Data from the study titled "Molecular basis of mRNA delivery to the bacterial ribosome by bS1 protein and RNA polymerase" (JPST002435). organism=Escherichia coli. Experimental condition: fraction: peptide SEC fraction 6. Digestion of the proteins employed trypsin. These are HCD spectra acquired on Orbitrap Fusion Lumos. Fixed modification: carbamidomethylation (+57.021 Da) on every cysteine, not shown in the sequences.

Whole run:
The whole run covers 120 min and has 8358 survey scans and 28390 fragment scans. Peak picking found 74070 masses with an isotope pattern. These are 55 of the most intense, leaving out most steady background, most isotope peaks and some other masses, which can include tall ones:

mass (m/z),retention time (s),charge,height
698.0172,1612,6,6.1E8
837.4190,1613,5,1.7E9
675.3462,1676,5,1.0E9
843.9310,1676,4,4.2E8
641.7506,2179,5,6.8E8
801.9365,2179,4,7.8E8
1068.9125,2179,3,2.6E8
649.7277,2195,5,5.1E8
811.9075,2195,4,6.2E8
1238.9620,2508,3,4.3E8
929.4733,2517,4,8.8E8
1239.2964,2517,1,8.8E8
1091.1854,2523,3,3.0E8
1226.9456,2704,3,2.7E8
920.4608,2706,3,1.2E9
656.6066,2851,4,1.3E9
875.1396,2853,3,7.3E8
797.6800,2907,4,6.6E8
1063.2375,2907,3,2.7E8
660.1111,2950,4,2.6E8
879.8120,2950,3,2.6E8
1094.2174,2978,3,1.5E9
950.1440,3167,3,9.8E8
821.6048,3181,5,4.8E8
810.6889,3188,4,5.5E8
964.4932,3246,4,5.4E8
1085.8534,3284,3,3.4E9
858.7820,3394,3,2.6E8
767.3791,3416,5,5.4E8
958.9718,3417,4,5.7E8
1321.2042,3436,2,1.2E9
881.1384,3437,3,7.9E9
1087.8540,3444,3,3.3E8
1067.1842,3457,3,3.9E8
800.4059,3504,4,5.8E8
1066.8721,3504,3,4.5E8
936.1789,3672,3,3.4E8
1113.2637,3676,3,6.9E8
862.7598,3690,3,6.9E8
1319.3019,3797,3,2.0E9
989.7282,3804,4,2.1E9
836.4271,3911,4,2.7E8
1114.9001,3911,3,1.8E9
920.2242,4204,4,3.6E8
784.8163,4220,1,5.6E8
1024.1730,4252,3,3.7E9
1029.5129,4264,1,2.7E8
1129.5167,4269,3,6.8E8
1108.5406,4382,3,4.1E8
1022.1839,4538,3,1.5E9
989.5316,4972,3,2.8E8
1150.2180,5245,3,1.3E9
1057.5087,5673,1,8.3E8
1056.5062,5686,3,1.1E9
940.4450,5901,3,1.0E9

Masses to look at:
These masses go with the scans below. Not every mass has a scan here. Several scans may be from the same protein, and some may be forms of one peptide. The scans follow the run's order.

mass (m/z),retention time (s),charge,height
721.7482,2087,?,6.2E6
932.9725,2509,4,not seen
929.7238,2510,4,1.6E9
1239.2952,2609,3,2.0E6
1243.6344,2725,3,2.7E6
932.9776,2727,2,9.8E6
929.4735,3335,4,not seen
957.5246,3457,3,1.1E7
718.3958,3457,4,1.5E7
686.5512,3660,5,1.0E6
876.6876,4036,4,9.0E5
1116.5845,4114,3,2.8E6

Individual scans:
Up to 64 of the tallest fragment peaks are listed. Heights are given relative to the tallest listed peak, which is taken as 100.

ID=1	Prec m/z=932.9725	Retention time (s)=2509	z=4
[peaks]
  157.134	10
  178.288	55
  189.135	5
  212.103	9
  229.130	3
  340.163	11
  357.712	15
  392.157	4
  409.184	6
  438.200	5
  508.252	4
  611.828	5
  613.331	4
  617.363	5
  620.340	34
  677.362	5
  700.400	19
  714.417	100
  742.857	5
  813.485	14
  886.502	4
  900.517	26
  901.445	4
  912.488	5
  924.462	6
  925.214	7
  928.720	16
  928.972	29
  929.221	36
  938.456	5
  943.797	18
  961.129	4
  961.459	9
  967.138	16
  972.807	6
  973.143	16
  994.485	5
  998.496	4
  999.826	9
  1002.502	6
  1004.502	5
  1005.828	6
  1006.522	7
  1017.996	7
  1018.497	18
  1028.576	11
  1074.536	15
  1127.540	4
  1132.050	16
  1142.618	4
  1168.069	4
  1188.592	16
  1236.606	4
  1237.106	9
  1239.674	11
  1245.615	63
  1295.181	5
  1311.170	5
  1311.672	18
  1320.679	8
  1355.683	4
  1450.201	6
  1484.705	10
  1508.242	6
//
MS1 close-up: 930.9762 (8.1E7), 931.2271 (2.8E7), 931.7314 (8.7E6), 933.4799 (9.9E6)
Candidates: {"GVSFEIEHVEKDNPPQDLIDLNPNQSVPTLVDR(me)": "60%", "GVSFEIEHVEKDNPPQDLIDLNPNQSVPTLVD(me)R": "30%"}
The fragments leave the site open.
Ion assignments under the best match: y_1 (189.14), y_5 (617.36), y_6 (714.42), y_6^2 (357.71), y_7 (813.49), y_8 (900.52), y_9 (1028.58), y_10 (1142.62), y_11 (1239.67), y_11^2 (620.34), y_12^2 (677.36), b_9 (998.50), b_10 (1127.54), b_13 (1484.71), b_13^2 (742.86), b_17^2 (961.46), b_18^2 (1018.00), b_19^2 (1074.54), b_20^2 (1132.05), b_21^2 (1188.59), b_22^2 (1245.62), b_25^3 (943.80), b_26^3 (972.81), b_27^2 (1508.24), b_27^3 (1005.83), y_11-17^2 (611.83), b_22-18^2 (1236.61), b_22-17^2 (1237.11), b_26-17^2 (1450.20), precursor-17^4 (928.72), internal-NP (212.10), internal-PNQ (340.16), internal-PPQD (438.20), precursor-17^4 isotope (928.97), precursor-17^4 2nd isotope (929.22), b_26^3 isotope (973.14)

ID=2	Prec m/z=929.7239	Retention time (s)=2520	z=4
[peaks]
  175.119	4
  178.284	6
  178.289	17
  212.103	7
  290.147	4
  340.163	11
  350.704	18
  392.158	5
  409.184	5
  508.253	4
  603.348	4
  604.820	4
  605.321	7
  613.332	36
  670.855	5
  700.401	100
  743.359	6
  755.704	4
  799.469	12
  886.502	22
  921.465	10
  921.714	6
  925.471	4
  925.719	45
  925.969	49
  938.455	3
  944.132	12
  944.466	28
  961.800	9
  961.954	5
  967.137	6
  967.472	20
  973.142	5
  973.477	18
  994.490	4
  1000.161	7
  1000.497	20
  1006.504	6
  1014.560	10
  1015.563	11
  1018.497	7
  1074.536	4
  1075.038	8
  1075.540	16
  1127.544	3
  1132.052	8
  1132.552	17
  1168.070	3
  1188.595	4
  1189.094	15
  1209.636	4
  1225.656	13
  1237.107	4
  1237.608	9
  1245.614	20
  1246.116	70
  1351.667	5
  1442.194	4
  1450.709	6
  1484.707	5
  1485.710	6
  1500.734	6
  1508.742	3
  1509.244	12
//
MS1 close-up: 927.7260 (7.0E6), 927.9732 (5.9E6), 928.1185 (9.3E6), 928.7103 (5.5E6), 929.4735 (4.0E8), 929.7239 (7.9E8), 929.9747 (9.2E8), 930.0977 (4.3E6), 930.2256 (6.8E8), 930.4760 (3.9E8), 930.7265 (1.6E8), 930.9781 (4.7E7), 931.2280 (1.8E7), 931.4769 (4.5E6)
Candidates: {"GVSFEIEHVEKDN(deam)PPQDLIDLNPNQSVPTLVDR": "60%", "GVSFEIEHVEKDNPPQ(deam)DLIDLNPNQSVPTLVDR": "15%", "GVSFEIEHVEKDNPPQDLIDLNPNQSVPTLVDR with an M+1 precursor": "10%"}
Ion assignments under the best match: y_1 (175.12), y_2 (290.15), y_5 (603.35), y_6 (700.40), y_6^2 (350.70), y_7 (799.47), y_8 (886.50), y_9 (1014.56), y_11 (1225.66), y_11^2 (613.33), b_10 (1127.54), b_13 (1485.71), b_13^2 (743.36), b_17^2 (961.95), b_18^2 (1018.50), b_19^2 (1075.04), b_20^2 (1132.55), b_21^2 (1189.09), b_22^2 (1246.12), b_24^2 (1351.67), b_25^3 (944.13), b_26^3 (973.14), b_27^2 (1508.74), y_11-17^2 (604.82), b_11-18 (1237.61), b_22-18^2 (1237.11), b_26-17^2 (1450.71), precursor-17^4 (925.47), internal-NP (212.10), internal-PNQ (340.16), b_25^3 isotope (944.47), y_9 isotope (1015.56), b_19^2 isotope (1075.54), b_27^2 isotope (1509.24)

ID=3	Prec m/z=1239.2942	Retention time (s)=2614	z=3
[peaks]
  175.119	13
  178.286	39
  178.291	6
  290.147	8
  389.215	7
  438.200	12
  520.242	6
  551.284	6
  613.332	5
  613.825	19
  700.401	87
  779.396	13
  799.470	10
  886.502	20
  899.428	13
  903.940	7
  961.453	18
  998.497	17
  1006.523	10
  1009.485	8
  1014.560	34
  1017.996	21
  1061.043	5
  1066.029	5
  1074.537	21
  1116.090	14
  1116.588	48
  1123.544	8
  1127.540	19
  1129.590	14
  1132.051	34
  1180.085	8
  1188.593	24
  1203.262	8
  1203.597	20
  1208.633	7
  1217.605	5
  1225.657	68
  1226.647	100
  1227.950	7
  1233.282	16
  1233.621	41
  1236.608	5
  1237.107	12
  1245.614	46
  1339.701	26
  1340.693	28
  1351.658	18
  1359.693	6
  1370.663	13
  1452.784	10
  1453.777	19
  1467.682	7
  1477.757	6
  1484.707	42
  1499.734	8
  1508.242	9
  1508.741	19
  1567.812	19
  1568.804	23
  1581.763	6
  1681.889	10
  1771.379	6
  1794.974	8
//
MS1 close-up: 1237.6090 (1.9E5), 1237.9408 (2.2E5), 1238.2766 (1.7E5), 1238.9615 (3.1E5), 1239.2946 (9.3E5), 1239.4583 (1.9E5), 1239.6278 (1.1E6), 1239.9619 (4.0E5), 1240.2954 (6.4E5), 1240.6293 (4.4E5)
Candidates: {"GVSFEIEHVEKDNPPQDLIDLNPN(deam)QSVPTLVDR": "98%"}
Ion assignments: y_1 (175.12), y_2 (290.15), y_3 (389.22), y_6 (700.40), y_7 (799.47), y_8 (886.50), y_9 (1014.56), y_10 (1129.59), y_11 (1226.65), y_11^2 (613.83), y_12 (1340.69), y_13 (1453.78), y_14 (1568.80), y_15 (1681.89), y_16 (1794.97), y_20^2 (1116.59), y_24^2 (1359.69), y_26^2 (1477.76), b_5 (520.24), b_8 (899.43), b_9 (998.50), b_10 (1127.54), b_12 (1370.66), b_13 (1484.71), b_14 (1581.76), b_16^2 (903.94), b_17^2 (961.45), b_18^2 (1018.00), b_19^2 (1074.54), b_20^2 (1132.05), b_21^2 (1188.59), b_22^2 (1245.61), b_24^2 (1351.66), b_27^2 (1508.74), b_32^2 (1771.38), y_11-18 (1208.63), b_13-17 (1467.68), b_18-17^2 (1009.49), b_19-17^2 (1066.03), b_20-17^2 (1123.54), b_21-17^2 (1180.09), b_22-18^2 (1236.61), b_22-17^2 (1237.11), b_27-18^2 (1499.73), precursor-18^3 (1233.28), precursor-17^3 (1233.62), internal-PPQD (438.20), internal-PPQDL (551.28)

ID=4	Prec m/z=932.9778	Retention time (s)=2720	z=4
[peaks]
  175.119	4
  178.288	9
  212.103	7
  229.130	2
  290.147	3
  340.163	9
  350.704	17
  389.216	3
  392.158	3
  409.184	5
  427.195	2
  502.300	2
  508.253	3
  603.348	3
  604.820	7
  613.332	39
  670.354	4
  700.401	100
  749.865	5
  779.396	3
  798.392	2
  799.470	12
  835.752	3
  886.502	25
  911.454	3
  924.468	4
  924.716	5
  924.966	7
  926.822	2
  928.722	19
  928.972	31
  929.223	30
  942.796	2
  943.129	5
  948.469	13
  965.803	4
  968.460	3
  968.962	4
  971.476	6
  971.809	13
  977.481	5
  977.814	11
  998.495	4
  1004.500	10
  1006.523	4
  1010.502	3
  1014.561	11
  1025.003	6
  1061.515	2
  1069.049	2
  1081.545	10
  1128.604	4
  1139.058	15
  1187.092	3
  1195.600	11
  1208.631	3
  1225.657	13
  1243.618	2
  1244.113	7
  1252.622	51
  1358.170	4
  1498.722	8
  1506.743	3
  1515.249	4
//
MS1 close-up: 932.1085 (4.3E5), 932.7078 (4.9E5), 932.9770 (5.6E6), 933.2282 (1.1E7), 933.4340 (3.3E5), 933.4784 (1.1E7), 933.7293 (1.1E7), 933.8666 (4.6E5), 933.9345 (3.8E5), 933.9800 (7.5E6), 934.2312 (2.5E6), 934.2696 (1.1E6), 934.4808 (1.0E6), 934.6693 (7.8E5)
Candidates: {"GVSFEIEHVE(me)KDNPPQDLIDLNPNQSVPTLVDR": "45%", "GVSFEIEHVEKD(me)NPPQDLIDLNPNQSVPTLVDR": "20%", "GVSFEIEHVEK(me)DNPPQDLIDLNPNQSVPTLVDR": "5%", "GVSFE(me)IEHVEKDNPPQDLIDLNPNQSVPTLVDR": "5%"}
The fragments leave the site open.
Ion assignments under the best match: y_1 (175.12), y_2 (290.15), y_3 (389.22), y_4 (502.30), y_5 (603.35), y_6 (700.40), y_6^2 (350.70), y_7 (799.47), y_8 (886.50), y_9 (1014.56), y_10 (1128.60), y_11 (1225.66), y_11^2 (613.33), y_12^2 (670.35), b_9 (998.50), b_13 (1498.72), b_13^2 (749.87), b_14^2 (798.39), b_17^2 (968.46), b_18^2 (1025.00), b_19^2 (1081.55), b_20^2 (1139.06), b_21^2 (1195.60), b_22^2 (1252.62), b_24^2 (1358.17), b_25^3 (948.47), b_26^3 (977.48), b_27^2 (1515.25), b_27^3 (1010.50), y_11-17 (1208.63), y_11-17^2 (604.82), b_21-17^2 (1187.09), b_22-18^2 (1243.62), b_22-17^2 (1244.11), b_27-17^2 (1506.74), precursor-17^4 (928.72), internal-NP (212.10), internal-PNQ (340.16), internal-PNQS (427.20), precursor-17^4 isotope (928.97), precursor-17^4 2nd isotope (929.22), b_17^2 isotope (968.96), b_26^3 isotope (977.81)

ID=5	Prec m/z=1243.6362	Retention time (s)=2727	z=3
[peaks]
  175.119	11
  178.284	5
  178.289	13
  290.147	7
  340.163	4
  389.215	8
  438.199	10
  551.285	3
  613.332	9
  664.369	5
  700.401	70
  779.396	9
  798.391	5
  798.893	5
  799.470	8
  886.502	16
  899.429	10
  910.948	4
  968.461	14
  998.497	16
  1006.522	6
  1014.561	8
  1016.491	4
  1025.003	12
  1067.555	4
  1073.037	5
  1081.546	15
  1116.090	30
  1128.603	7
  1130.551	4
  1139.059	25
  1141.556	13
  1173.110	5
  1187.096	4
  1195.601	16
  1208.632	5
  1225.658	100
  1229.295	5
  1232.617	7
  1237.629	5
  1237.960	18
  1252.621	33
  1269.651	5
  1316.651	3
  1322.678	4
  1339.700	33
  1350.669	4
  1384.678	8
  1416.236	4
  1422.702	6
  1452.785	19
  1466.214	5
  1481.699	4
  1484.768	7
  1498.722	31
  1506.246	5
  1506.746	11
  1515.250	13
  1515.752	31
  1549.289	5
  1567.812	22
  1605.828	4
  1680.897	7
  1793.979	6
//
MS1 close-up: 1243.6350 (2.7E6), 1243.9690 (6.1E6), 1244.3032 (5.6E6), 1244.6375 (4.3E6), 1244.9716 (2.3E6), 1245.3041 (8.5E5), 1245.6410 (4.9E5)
Against scan 3, this peptide measures about 13.03 Da heavier. Shared peaks include scan 3's b_9, y_1, y_2, y_3, y_6, y_7, y_8 and y_9. Shifted by that mass, divided by the ion's charge: that scan's b_27^2 to 1515.25.
Candidates: {"GVSFEIEHVE(me)KDNPPQDLIDLNPNQSVPTLVDR": "85%"}
Ion assignments: y_1 (175.12), y_2 (290.15), y_3 (389.22), y_6 (700.40), y_7 (799.47), y_8 (886.50), y_9 (1014.56), y_10 (1128.60), y_11 (1225.66), y_11^2 (613.33), y_12 (1339.70), y_13 (1452.79), y_14 (1567.81), y_15 (1680.90), y_16 (1793.98), y_19^2 (1067.56), y_20^2 (1116.09), y_21^2 (1173.11), b_8 (899.43), b_9 (998.50), b_10 (1141.56), b_11 (1269.65), b_12 (1384.68), b_13 (1498.72), b_14^2 (798.39), b_16^2 (910.95), b_17^2 (968.46), b_18^2 (1025.00), b_19^2 (1081.55), b_20^2 (1139.06), b_21^2 (1195.60), b_22^2 (1252.62), b_27^2 (1515.25), y_11-17 (1208.63), y_12-17 (1322.68), b_13-17 (1481.70), b_18-17^2 (1016.49), b_19-17^2 (1073.04), b_20-17^2 (1130.55), b_21-17^2 (1187.10), b_27-18^2 (1506.25), b_27-17^2 (1506.75), precursor-18^3 (1237.63), precursor-17^3 (1237.96), internal-PNQ (340.16), internal-PPQD (438.20), internal-PPQDL (551.29), internal-PPQDLI (664.37), b_14^2 isotope (798.89), b_27^2 isotope (1515.75)

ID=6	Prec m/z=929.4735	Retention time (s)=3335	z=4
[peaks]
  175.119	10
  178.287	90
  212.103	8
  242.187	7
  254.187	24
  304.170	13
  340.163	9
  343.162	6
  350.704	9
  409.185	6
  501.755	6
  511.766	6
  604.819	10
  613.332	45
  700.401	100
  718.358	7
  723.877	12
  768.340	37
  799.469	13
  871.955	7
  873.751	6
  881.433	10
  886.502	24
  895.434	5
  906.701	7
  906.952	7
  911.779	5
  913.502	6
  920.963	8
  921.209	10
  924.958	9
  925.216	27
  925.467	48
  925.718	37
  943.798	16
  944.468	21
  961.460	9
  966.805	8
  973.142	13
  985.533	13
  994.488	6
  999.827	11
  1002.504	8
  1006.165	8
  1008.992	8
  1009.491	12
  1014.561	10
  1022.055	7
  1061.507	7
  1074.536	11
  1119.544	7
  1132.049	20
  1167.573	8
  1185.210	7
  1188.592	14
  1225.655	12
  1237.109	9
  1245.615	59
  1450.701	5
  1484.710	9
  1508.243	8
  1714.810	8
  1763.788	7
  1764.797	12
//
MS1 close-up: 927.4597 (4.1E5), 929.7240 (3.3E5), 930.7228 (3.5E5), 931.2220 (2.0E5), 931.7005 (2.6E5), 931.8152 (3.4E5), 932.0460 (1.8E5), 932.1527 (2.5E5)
Against scan 3, the neutral mass is about 1.00 Da lighter. The peaks in common include that scan's b_20^2, b_21^2, b_22^2, y_1, y_6, y_7, y_8 and y_9. Shifted by that mass, divided by the ion's charge: scan 3's b_27^2 to 1508.24, y_11 to 1225.66, y_11^2 to 613.33.
Candidates: {"GVSFEIEHVEKDNPPQDLIDLNPNQSVPTLVDR": "90%"}
Ion assignments: y_1 (175.12), y_6 (700.40), y_6^2 (350.70), y_7 (799.47), y_8 (886.50), y_9 (1014.56), y_11 (1225.66), y_11^2 (613.33), b_13 (1484.71), b_17^2 (961.46), b_19^2 (1074.54), b_20^2 (1132.05), b_21^2 (1188.59), b_22^2 (1245.62), b_25^3 (943.80), b_27^2 (1508.24), y_11-17^2 (604.82), b_16-17^2 (895.43), b_18-18^2 (1008.99), b_18-17^2 (1009.49), b_22-17^2 (1237.11), precursor-17^4 (925.22), internal-NP (212.10), internal-PNQ (340.16), internal-DLN (343.16), precursor-17^4 isotope (925.47), precursor-17^4 2nd isotope (925.72)

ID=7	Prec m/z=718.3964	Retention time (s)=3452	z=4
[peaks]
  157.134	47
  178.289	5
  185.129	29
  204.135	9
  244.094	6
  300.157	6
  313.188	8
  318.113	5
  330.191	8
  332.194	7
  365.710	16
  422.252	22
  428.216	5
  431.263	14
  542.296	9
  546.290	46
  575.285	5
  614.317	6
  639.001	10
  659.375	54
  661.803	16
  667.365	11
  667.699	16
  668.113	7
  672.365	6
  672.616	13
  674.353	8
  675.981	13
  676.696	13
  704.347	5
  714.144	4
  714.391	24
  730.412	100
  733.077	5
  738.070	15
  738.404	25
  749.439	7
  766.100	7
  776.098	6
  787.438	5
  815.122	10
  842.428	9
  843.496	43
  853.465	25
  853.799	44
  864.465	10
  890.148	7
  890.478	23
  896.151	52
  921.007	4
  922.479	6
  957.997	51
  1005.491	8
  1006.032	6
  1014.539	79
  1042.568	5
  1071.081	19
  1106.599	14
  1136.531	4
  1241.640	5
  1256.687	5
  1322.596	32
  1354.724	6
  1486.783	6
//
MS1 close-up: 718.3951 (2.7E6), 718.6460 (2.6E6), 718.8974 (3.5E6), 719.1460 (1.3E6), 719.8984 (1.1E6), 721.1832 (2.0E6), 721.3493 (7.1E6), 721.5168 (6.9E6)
Candidates: {"ALQDFVIDKIDDLKGQDIIALDVQGK": "99%"}
Ion assignments: y_2 (204.14), y_3 (332.19), y_4 (431.26), y_5 (546.29), y_6 (659.38), y_6^2 (330.19), y_7 (730.41), y_7^2 (365.71), y_8 (843.50), y_8^2 (422.25), y_12 (1256.69), y_14^2 (749.44), y_16^2 (864.47), y_17^2 (921.01), y_19^2 (1042.57), y_20^3 (733.08), y_21^3 (766.10), y_22^3 (815.12), y_23^3 (853.47), y_24^3 (896.15), y_24^4 (672.37), b_2 (185.13), b_3 (313.19), b_4 (428.22), b_5 (575.29), b_6 (674.35), b_7 (787.44), b_13 (1486.78), b_17^2 (958.00), b_17^3 (639.00), b_18^2 (1014.54), b_18^3 (676.70), b_19^2 (1071.08), b_19^3 (714.39), b_20^2 (1106.60), b_20^3 (738.07), b_11-17 (1241.64), b_18-17^2 (1006.03), a_2 (157.13), precursor-17^4 (714.14), internal-QD (244.09), internal-ALD (300.16), y_24^4 isotope (672.62), b_20^3 isotope (738.40), y_23^3 isotope (853.80)

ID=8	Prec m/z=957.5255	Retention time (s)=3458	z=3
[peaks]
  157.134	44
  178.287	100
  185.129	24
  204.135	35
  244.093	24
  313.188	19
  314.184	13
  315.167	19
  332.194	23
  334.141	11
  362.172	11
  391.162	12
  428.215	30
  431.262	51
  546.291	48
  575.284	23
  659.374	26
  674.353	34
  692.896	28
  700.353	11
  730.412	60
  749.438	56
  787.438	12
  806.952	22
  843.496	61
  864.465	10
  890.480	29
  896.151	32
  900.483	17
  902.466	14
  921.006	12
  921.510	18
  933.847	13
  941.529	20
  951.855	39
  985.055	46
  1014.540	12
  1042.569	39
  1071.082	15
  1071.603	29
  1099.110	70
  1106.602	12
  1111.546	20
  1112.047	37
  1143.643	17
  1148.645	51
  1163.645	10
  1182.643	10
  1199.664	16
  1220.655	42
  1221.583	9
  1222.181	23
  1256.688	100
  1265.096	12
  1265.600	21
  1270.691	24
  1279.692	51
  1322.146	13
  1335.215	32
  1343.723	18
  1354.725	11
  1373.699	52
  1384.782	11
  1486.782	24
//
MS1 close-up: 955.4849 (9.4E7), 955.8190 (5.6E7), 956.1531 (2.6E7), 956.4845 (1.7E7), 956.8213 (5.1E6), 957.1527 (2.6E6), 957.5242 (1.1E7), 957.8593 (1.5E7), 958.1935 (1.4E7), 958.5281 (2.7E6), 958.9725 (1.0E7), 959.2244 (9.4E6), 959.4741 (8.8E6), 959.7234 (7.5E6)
Same neutral mass as scan 7, at another charge and at about the same time. Shared peaks include that scan's y_7, y_8, y_12, y_14^2, y_16^2, y_17^2, y_19^2 and y_24^3.
Candidates: {"ALQDFVIDKIDDLKGQDIIALDVQGK": "99%"}
Ion assignments: y_2 (204.14), y_3 (332.19), y_4 (431.26), y_5 (546.29), y_6 (659.37), y_7 (730.41), y_8 (843.50), y_10 (1071.60), y_11 (1199.66), y_12 (1256.69), y_13 (1384.78), y_13^2 (692.90), y_14^2 (749.44), y_15^2 (806.95), y_16^2 (864.47), y_17^2 (921.01), y_18^2 (985.06), y_19^2 (1042.57), y_20^2 (1099.11), y_21^2 (1148.65), y_22^2 (1222.18), y_23^2 (1279.69), y_24^2 (1343.72), y_24^3 (896.15), y_25^3 (933.85), b_2 (185.13), b_3 (313.19), b_4 (428.22), b_5 (575.28), b_6 (674.35), b_7 (787.44), b_8 (902.47), b_10 (1143.64), b_12 (1373.70), b_13 (1486.78), b_16^2 (900.48), b_18^2 (1014.54), b_19^2 (1071.08), b_20^2 (1106.60), b_22^2 (1220.66), y_3-18 (314.18), y_3-17 (315.17), y_11-17 (1182.64), y_23-18^2 (1270.69), y_24-17^2 (1335.22), a_2 (157.13), precursor-17^3 (951.86), internal-QD (244.09), internal-DFV (362.17), internal-QDF (391.16), y_17^2 isotope (921.51)

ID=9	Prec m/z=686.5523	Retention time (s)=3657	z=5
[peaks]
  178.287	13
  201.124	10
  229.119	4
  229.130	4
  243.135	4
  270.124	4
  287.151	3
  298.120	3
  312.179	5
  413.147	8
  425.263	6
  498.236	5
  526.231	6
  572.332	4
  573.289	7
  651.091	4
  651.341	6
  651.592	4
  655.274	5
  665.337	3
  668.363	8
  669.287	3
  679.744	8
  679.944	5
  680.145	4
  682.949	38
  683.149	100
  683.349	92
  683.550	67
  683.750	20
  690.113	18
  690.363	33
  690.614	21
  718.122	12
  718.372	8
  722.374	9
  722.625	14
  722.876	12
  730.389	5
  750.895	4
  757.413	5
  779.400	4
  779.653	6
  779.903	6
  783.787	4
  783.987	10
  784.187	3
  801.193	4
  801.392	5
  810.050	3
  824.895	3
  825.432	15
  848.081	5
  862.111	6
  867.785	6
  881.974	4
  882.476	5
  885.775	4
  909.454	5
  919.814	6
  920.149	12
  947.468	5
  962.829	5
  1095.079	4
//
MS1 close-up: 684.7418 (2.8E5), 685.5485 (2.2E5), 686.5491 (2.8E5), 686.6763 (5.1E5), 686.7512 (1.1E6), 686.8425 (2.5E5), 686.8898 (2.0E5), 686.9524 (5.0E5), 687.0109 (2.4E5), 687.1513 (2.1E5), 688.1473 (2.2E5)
Candidates: {"QWDLEGVQFHPESILSEQGHQLLANFLHR": "90%"}
Ion assignments: y_2 (312.18), y_3 (425.26), y_4 (572.33), y_6 (757.41), y_14^2 (825.43), y_15^2 (881.97), y_19^2 (1095.08), y_19^3 (730.39), y_22^3 (867.79), y_24^3 (919.81), y_25^3 (962.83), b_2-17 (298.12), b_3-17 (413.15), b_4-17 (526.23), b_5-17 (655.27), b_14-18^2 (824.90), a_2 (287.15), precursor-18^5 (682.95), precursor-17^5 (683.15), precursor-17^5 isotope (683.35), precursor-17^5 2nd isotope (683.55), precursor-17^5 3rd isotope (683.75), y_15^2 isotope (882.48), y_24^3 isotope (920.15)

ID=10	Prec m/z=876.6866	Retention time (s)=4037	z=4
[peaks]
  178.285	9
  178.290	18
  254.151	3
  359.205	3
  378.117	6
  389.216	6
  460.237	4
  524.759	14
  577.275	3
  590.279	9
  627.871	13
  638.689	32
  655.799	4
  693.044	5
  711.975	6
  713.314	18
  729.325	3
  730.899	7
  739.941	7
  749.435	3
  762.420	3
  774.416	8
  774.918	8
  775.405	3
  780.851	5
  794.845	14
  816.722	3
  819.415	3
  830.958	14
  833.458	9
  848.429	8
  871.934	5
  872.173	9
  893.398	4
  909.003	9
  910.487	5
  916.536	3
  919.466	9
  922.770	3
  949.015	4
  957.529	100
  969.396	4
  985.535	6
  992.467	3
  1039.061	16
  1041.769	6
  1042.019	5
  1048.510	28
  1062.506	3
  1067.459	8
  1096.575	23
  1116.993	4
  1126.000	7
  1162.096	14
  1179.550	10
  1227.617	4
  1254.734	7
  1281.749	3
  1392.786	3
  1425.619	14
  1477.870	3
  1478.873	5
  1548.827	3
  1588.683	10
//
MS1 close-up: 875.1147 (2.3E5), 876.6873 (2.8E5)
Candidates: {"DHPQVTGLAEMMDYPGVISGQNALLDKLDAFR with an M+2 precursor": "90%"}
Ion assignments: y_6 (749.44), y_13^2 (730.90), y_14^2 (774.42), y_15^2 (830.96), y_17^2 (909.00), y_18^2 (957.53), y_18^3 (638.69), y_19^2 (1039.06), y_19^3 (693.04), y_20^2 (1096.58), y_21^2 (1162.10), y_22^2 (1227.62), b_5 (577.28), b_8 (848.43), b_9 (919.47), b_9^2 (460.24), b_10 (1048.51), b_10^2 (524.76), b_11 (1179.55), b_11^2 (590.28), b_12^2 (655.80), b_13 (1425.62), b_13^2 (713.31), b_14 (1588.68), b_14^2 (794.85), y_18-17^2 (949.02), precursor-17^4 (871.93), internal-PGV (254.15), internal-MMD (378.12), y_14^2 isotope (774.92)

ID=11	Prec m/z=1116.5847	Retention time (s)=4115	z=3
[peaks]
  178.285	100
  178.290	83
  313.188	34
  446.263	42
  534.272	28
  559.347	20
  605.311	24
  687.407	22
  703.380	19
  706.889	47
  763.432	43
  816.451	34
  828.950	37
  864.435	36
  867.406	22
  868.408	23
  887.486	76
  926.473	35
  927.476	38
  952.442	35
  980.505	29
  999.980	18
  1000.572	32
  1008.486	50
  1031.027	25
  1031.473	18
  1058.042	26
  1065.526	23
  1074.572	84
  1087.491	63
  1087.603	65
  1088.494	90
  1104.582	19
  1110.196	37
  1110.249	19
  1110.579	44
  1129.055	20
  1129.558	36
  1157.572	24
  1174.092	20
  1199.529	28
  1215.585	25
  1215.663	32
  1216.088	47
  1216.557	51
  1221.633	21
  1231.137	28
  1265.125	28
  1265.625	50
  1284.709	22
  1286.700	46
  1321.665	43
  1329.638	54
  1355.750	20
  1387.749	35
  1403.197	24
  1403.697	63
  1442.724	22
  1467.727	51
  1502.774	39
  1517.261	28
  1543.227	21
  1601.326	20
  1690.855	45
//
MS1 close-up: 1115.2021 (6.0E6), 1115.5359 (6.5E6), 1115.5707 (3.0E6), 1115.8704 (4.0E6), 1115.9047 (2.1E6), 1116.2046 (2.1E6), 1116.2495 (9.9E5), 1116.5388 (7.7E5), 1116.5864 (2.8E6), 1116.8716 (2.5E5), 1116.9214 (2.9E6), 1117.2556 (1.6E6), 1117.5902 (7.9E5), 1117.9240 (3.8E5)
Candidates: {"NGQVQSHLPLPIAGLMSTDTAQSLAEQIDALK with an M+1 precursor": "99%"}
Ion assignments: y_4 (446.26), y_5 (559.35), y_6 (687.41), y_7 (816.45), y_8 (887.49), y_9 (1000.57), y_10 (1087.60), y_11 (1215.66), y_12 (1286.70), y_13 (1387.75), y_14 (1502.77), y_16 (1690.86), b_8 (864.44), b_10 (1074.57), b_12 (1284.71), b_13 (1355.75), b_14^2 (706.89), b_15^2 (763.43), b_16^2 (828.95), b_19^2 (980.51), b_20^2 (1031.03), b_23^2 (1174.09), b_21-17^2 (1058.04), b_24-18^2 (1221.63), b_26-18^2 (1321.67), b_28-17^2 (1442.72), precursor-18^3 (1110.25), precursor-17^3 (1110.58)

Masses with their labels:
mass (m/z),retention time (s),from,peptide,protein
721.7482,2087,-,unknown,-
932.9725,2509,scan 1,GVSFEIEHVEKDNPPQDLIDLNPNQSVPTLVDR(me) (site uncertain),sspA
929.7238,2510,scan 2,GVSFEIEHVEKDN(deam)PPQDLIDLNPNQSVPTLVDR (modification uncertain),sspA
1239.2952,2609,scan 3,GVSFEIEHVEKDNPPQDLIDLNPN(deam)QSVPTLVDR,sspA
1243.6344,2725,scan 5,GVSFEIEHVE(me)KDNPPQDLIDLNPNQSVPTLVDR,sspA
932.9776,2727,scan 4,GVSFEIEHVE(me)KDNPPQDLIDLNPNQSVPTLVDR (only a guess),"sspA, if the peptide is right"
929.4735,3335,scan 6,GVSFEIEHVEKDNPPQDLIDLNPNQSVPTLVDR,sspA
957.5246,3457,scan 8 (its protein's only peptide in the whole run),ALQDFVIDKIDDLKGQDIIALDVQGK,rsfS (rests on one peptide)
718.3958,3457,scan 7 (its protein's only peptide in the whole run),ALQDFVIDKIDDLKGQDIIALDVQGK,rsfS (rests on one peptide)
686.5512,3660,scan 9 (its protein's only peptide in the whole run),QWDLEGVQFHPESILSEQGHQLLANFLHR,pabA (rests on one peptide)
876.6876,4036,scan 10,DHPQVTGLAEMMDYPGVISGQNALLDKLDAFR with an M+2 precursor,ade
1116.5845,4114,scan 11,NGQVQSHLPLPIAGLMSTDTAQSLAEQIDALK with an M+1 precursor,ade

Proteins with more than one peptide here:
- Scans 10 and 11: 2 peptides of Adenine deaminase (ade, Q7A9L5). These scans cover residues 176-207 and 507-538 of its 588 residues.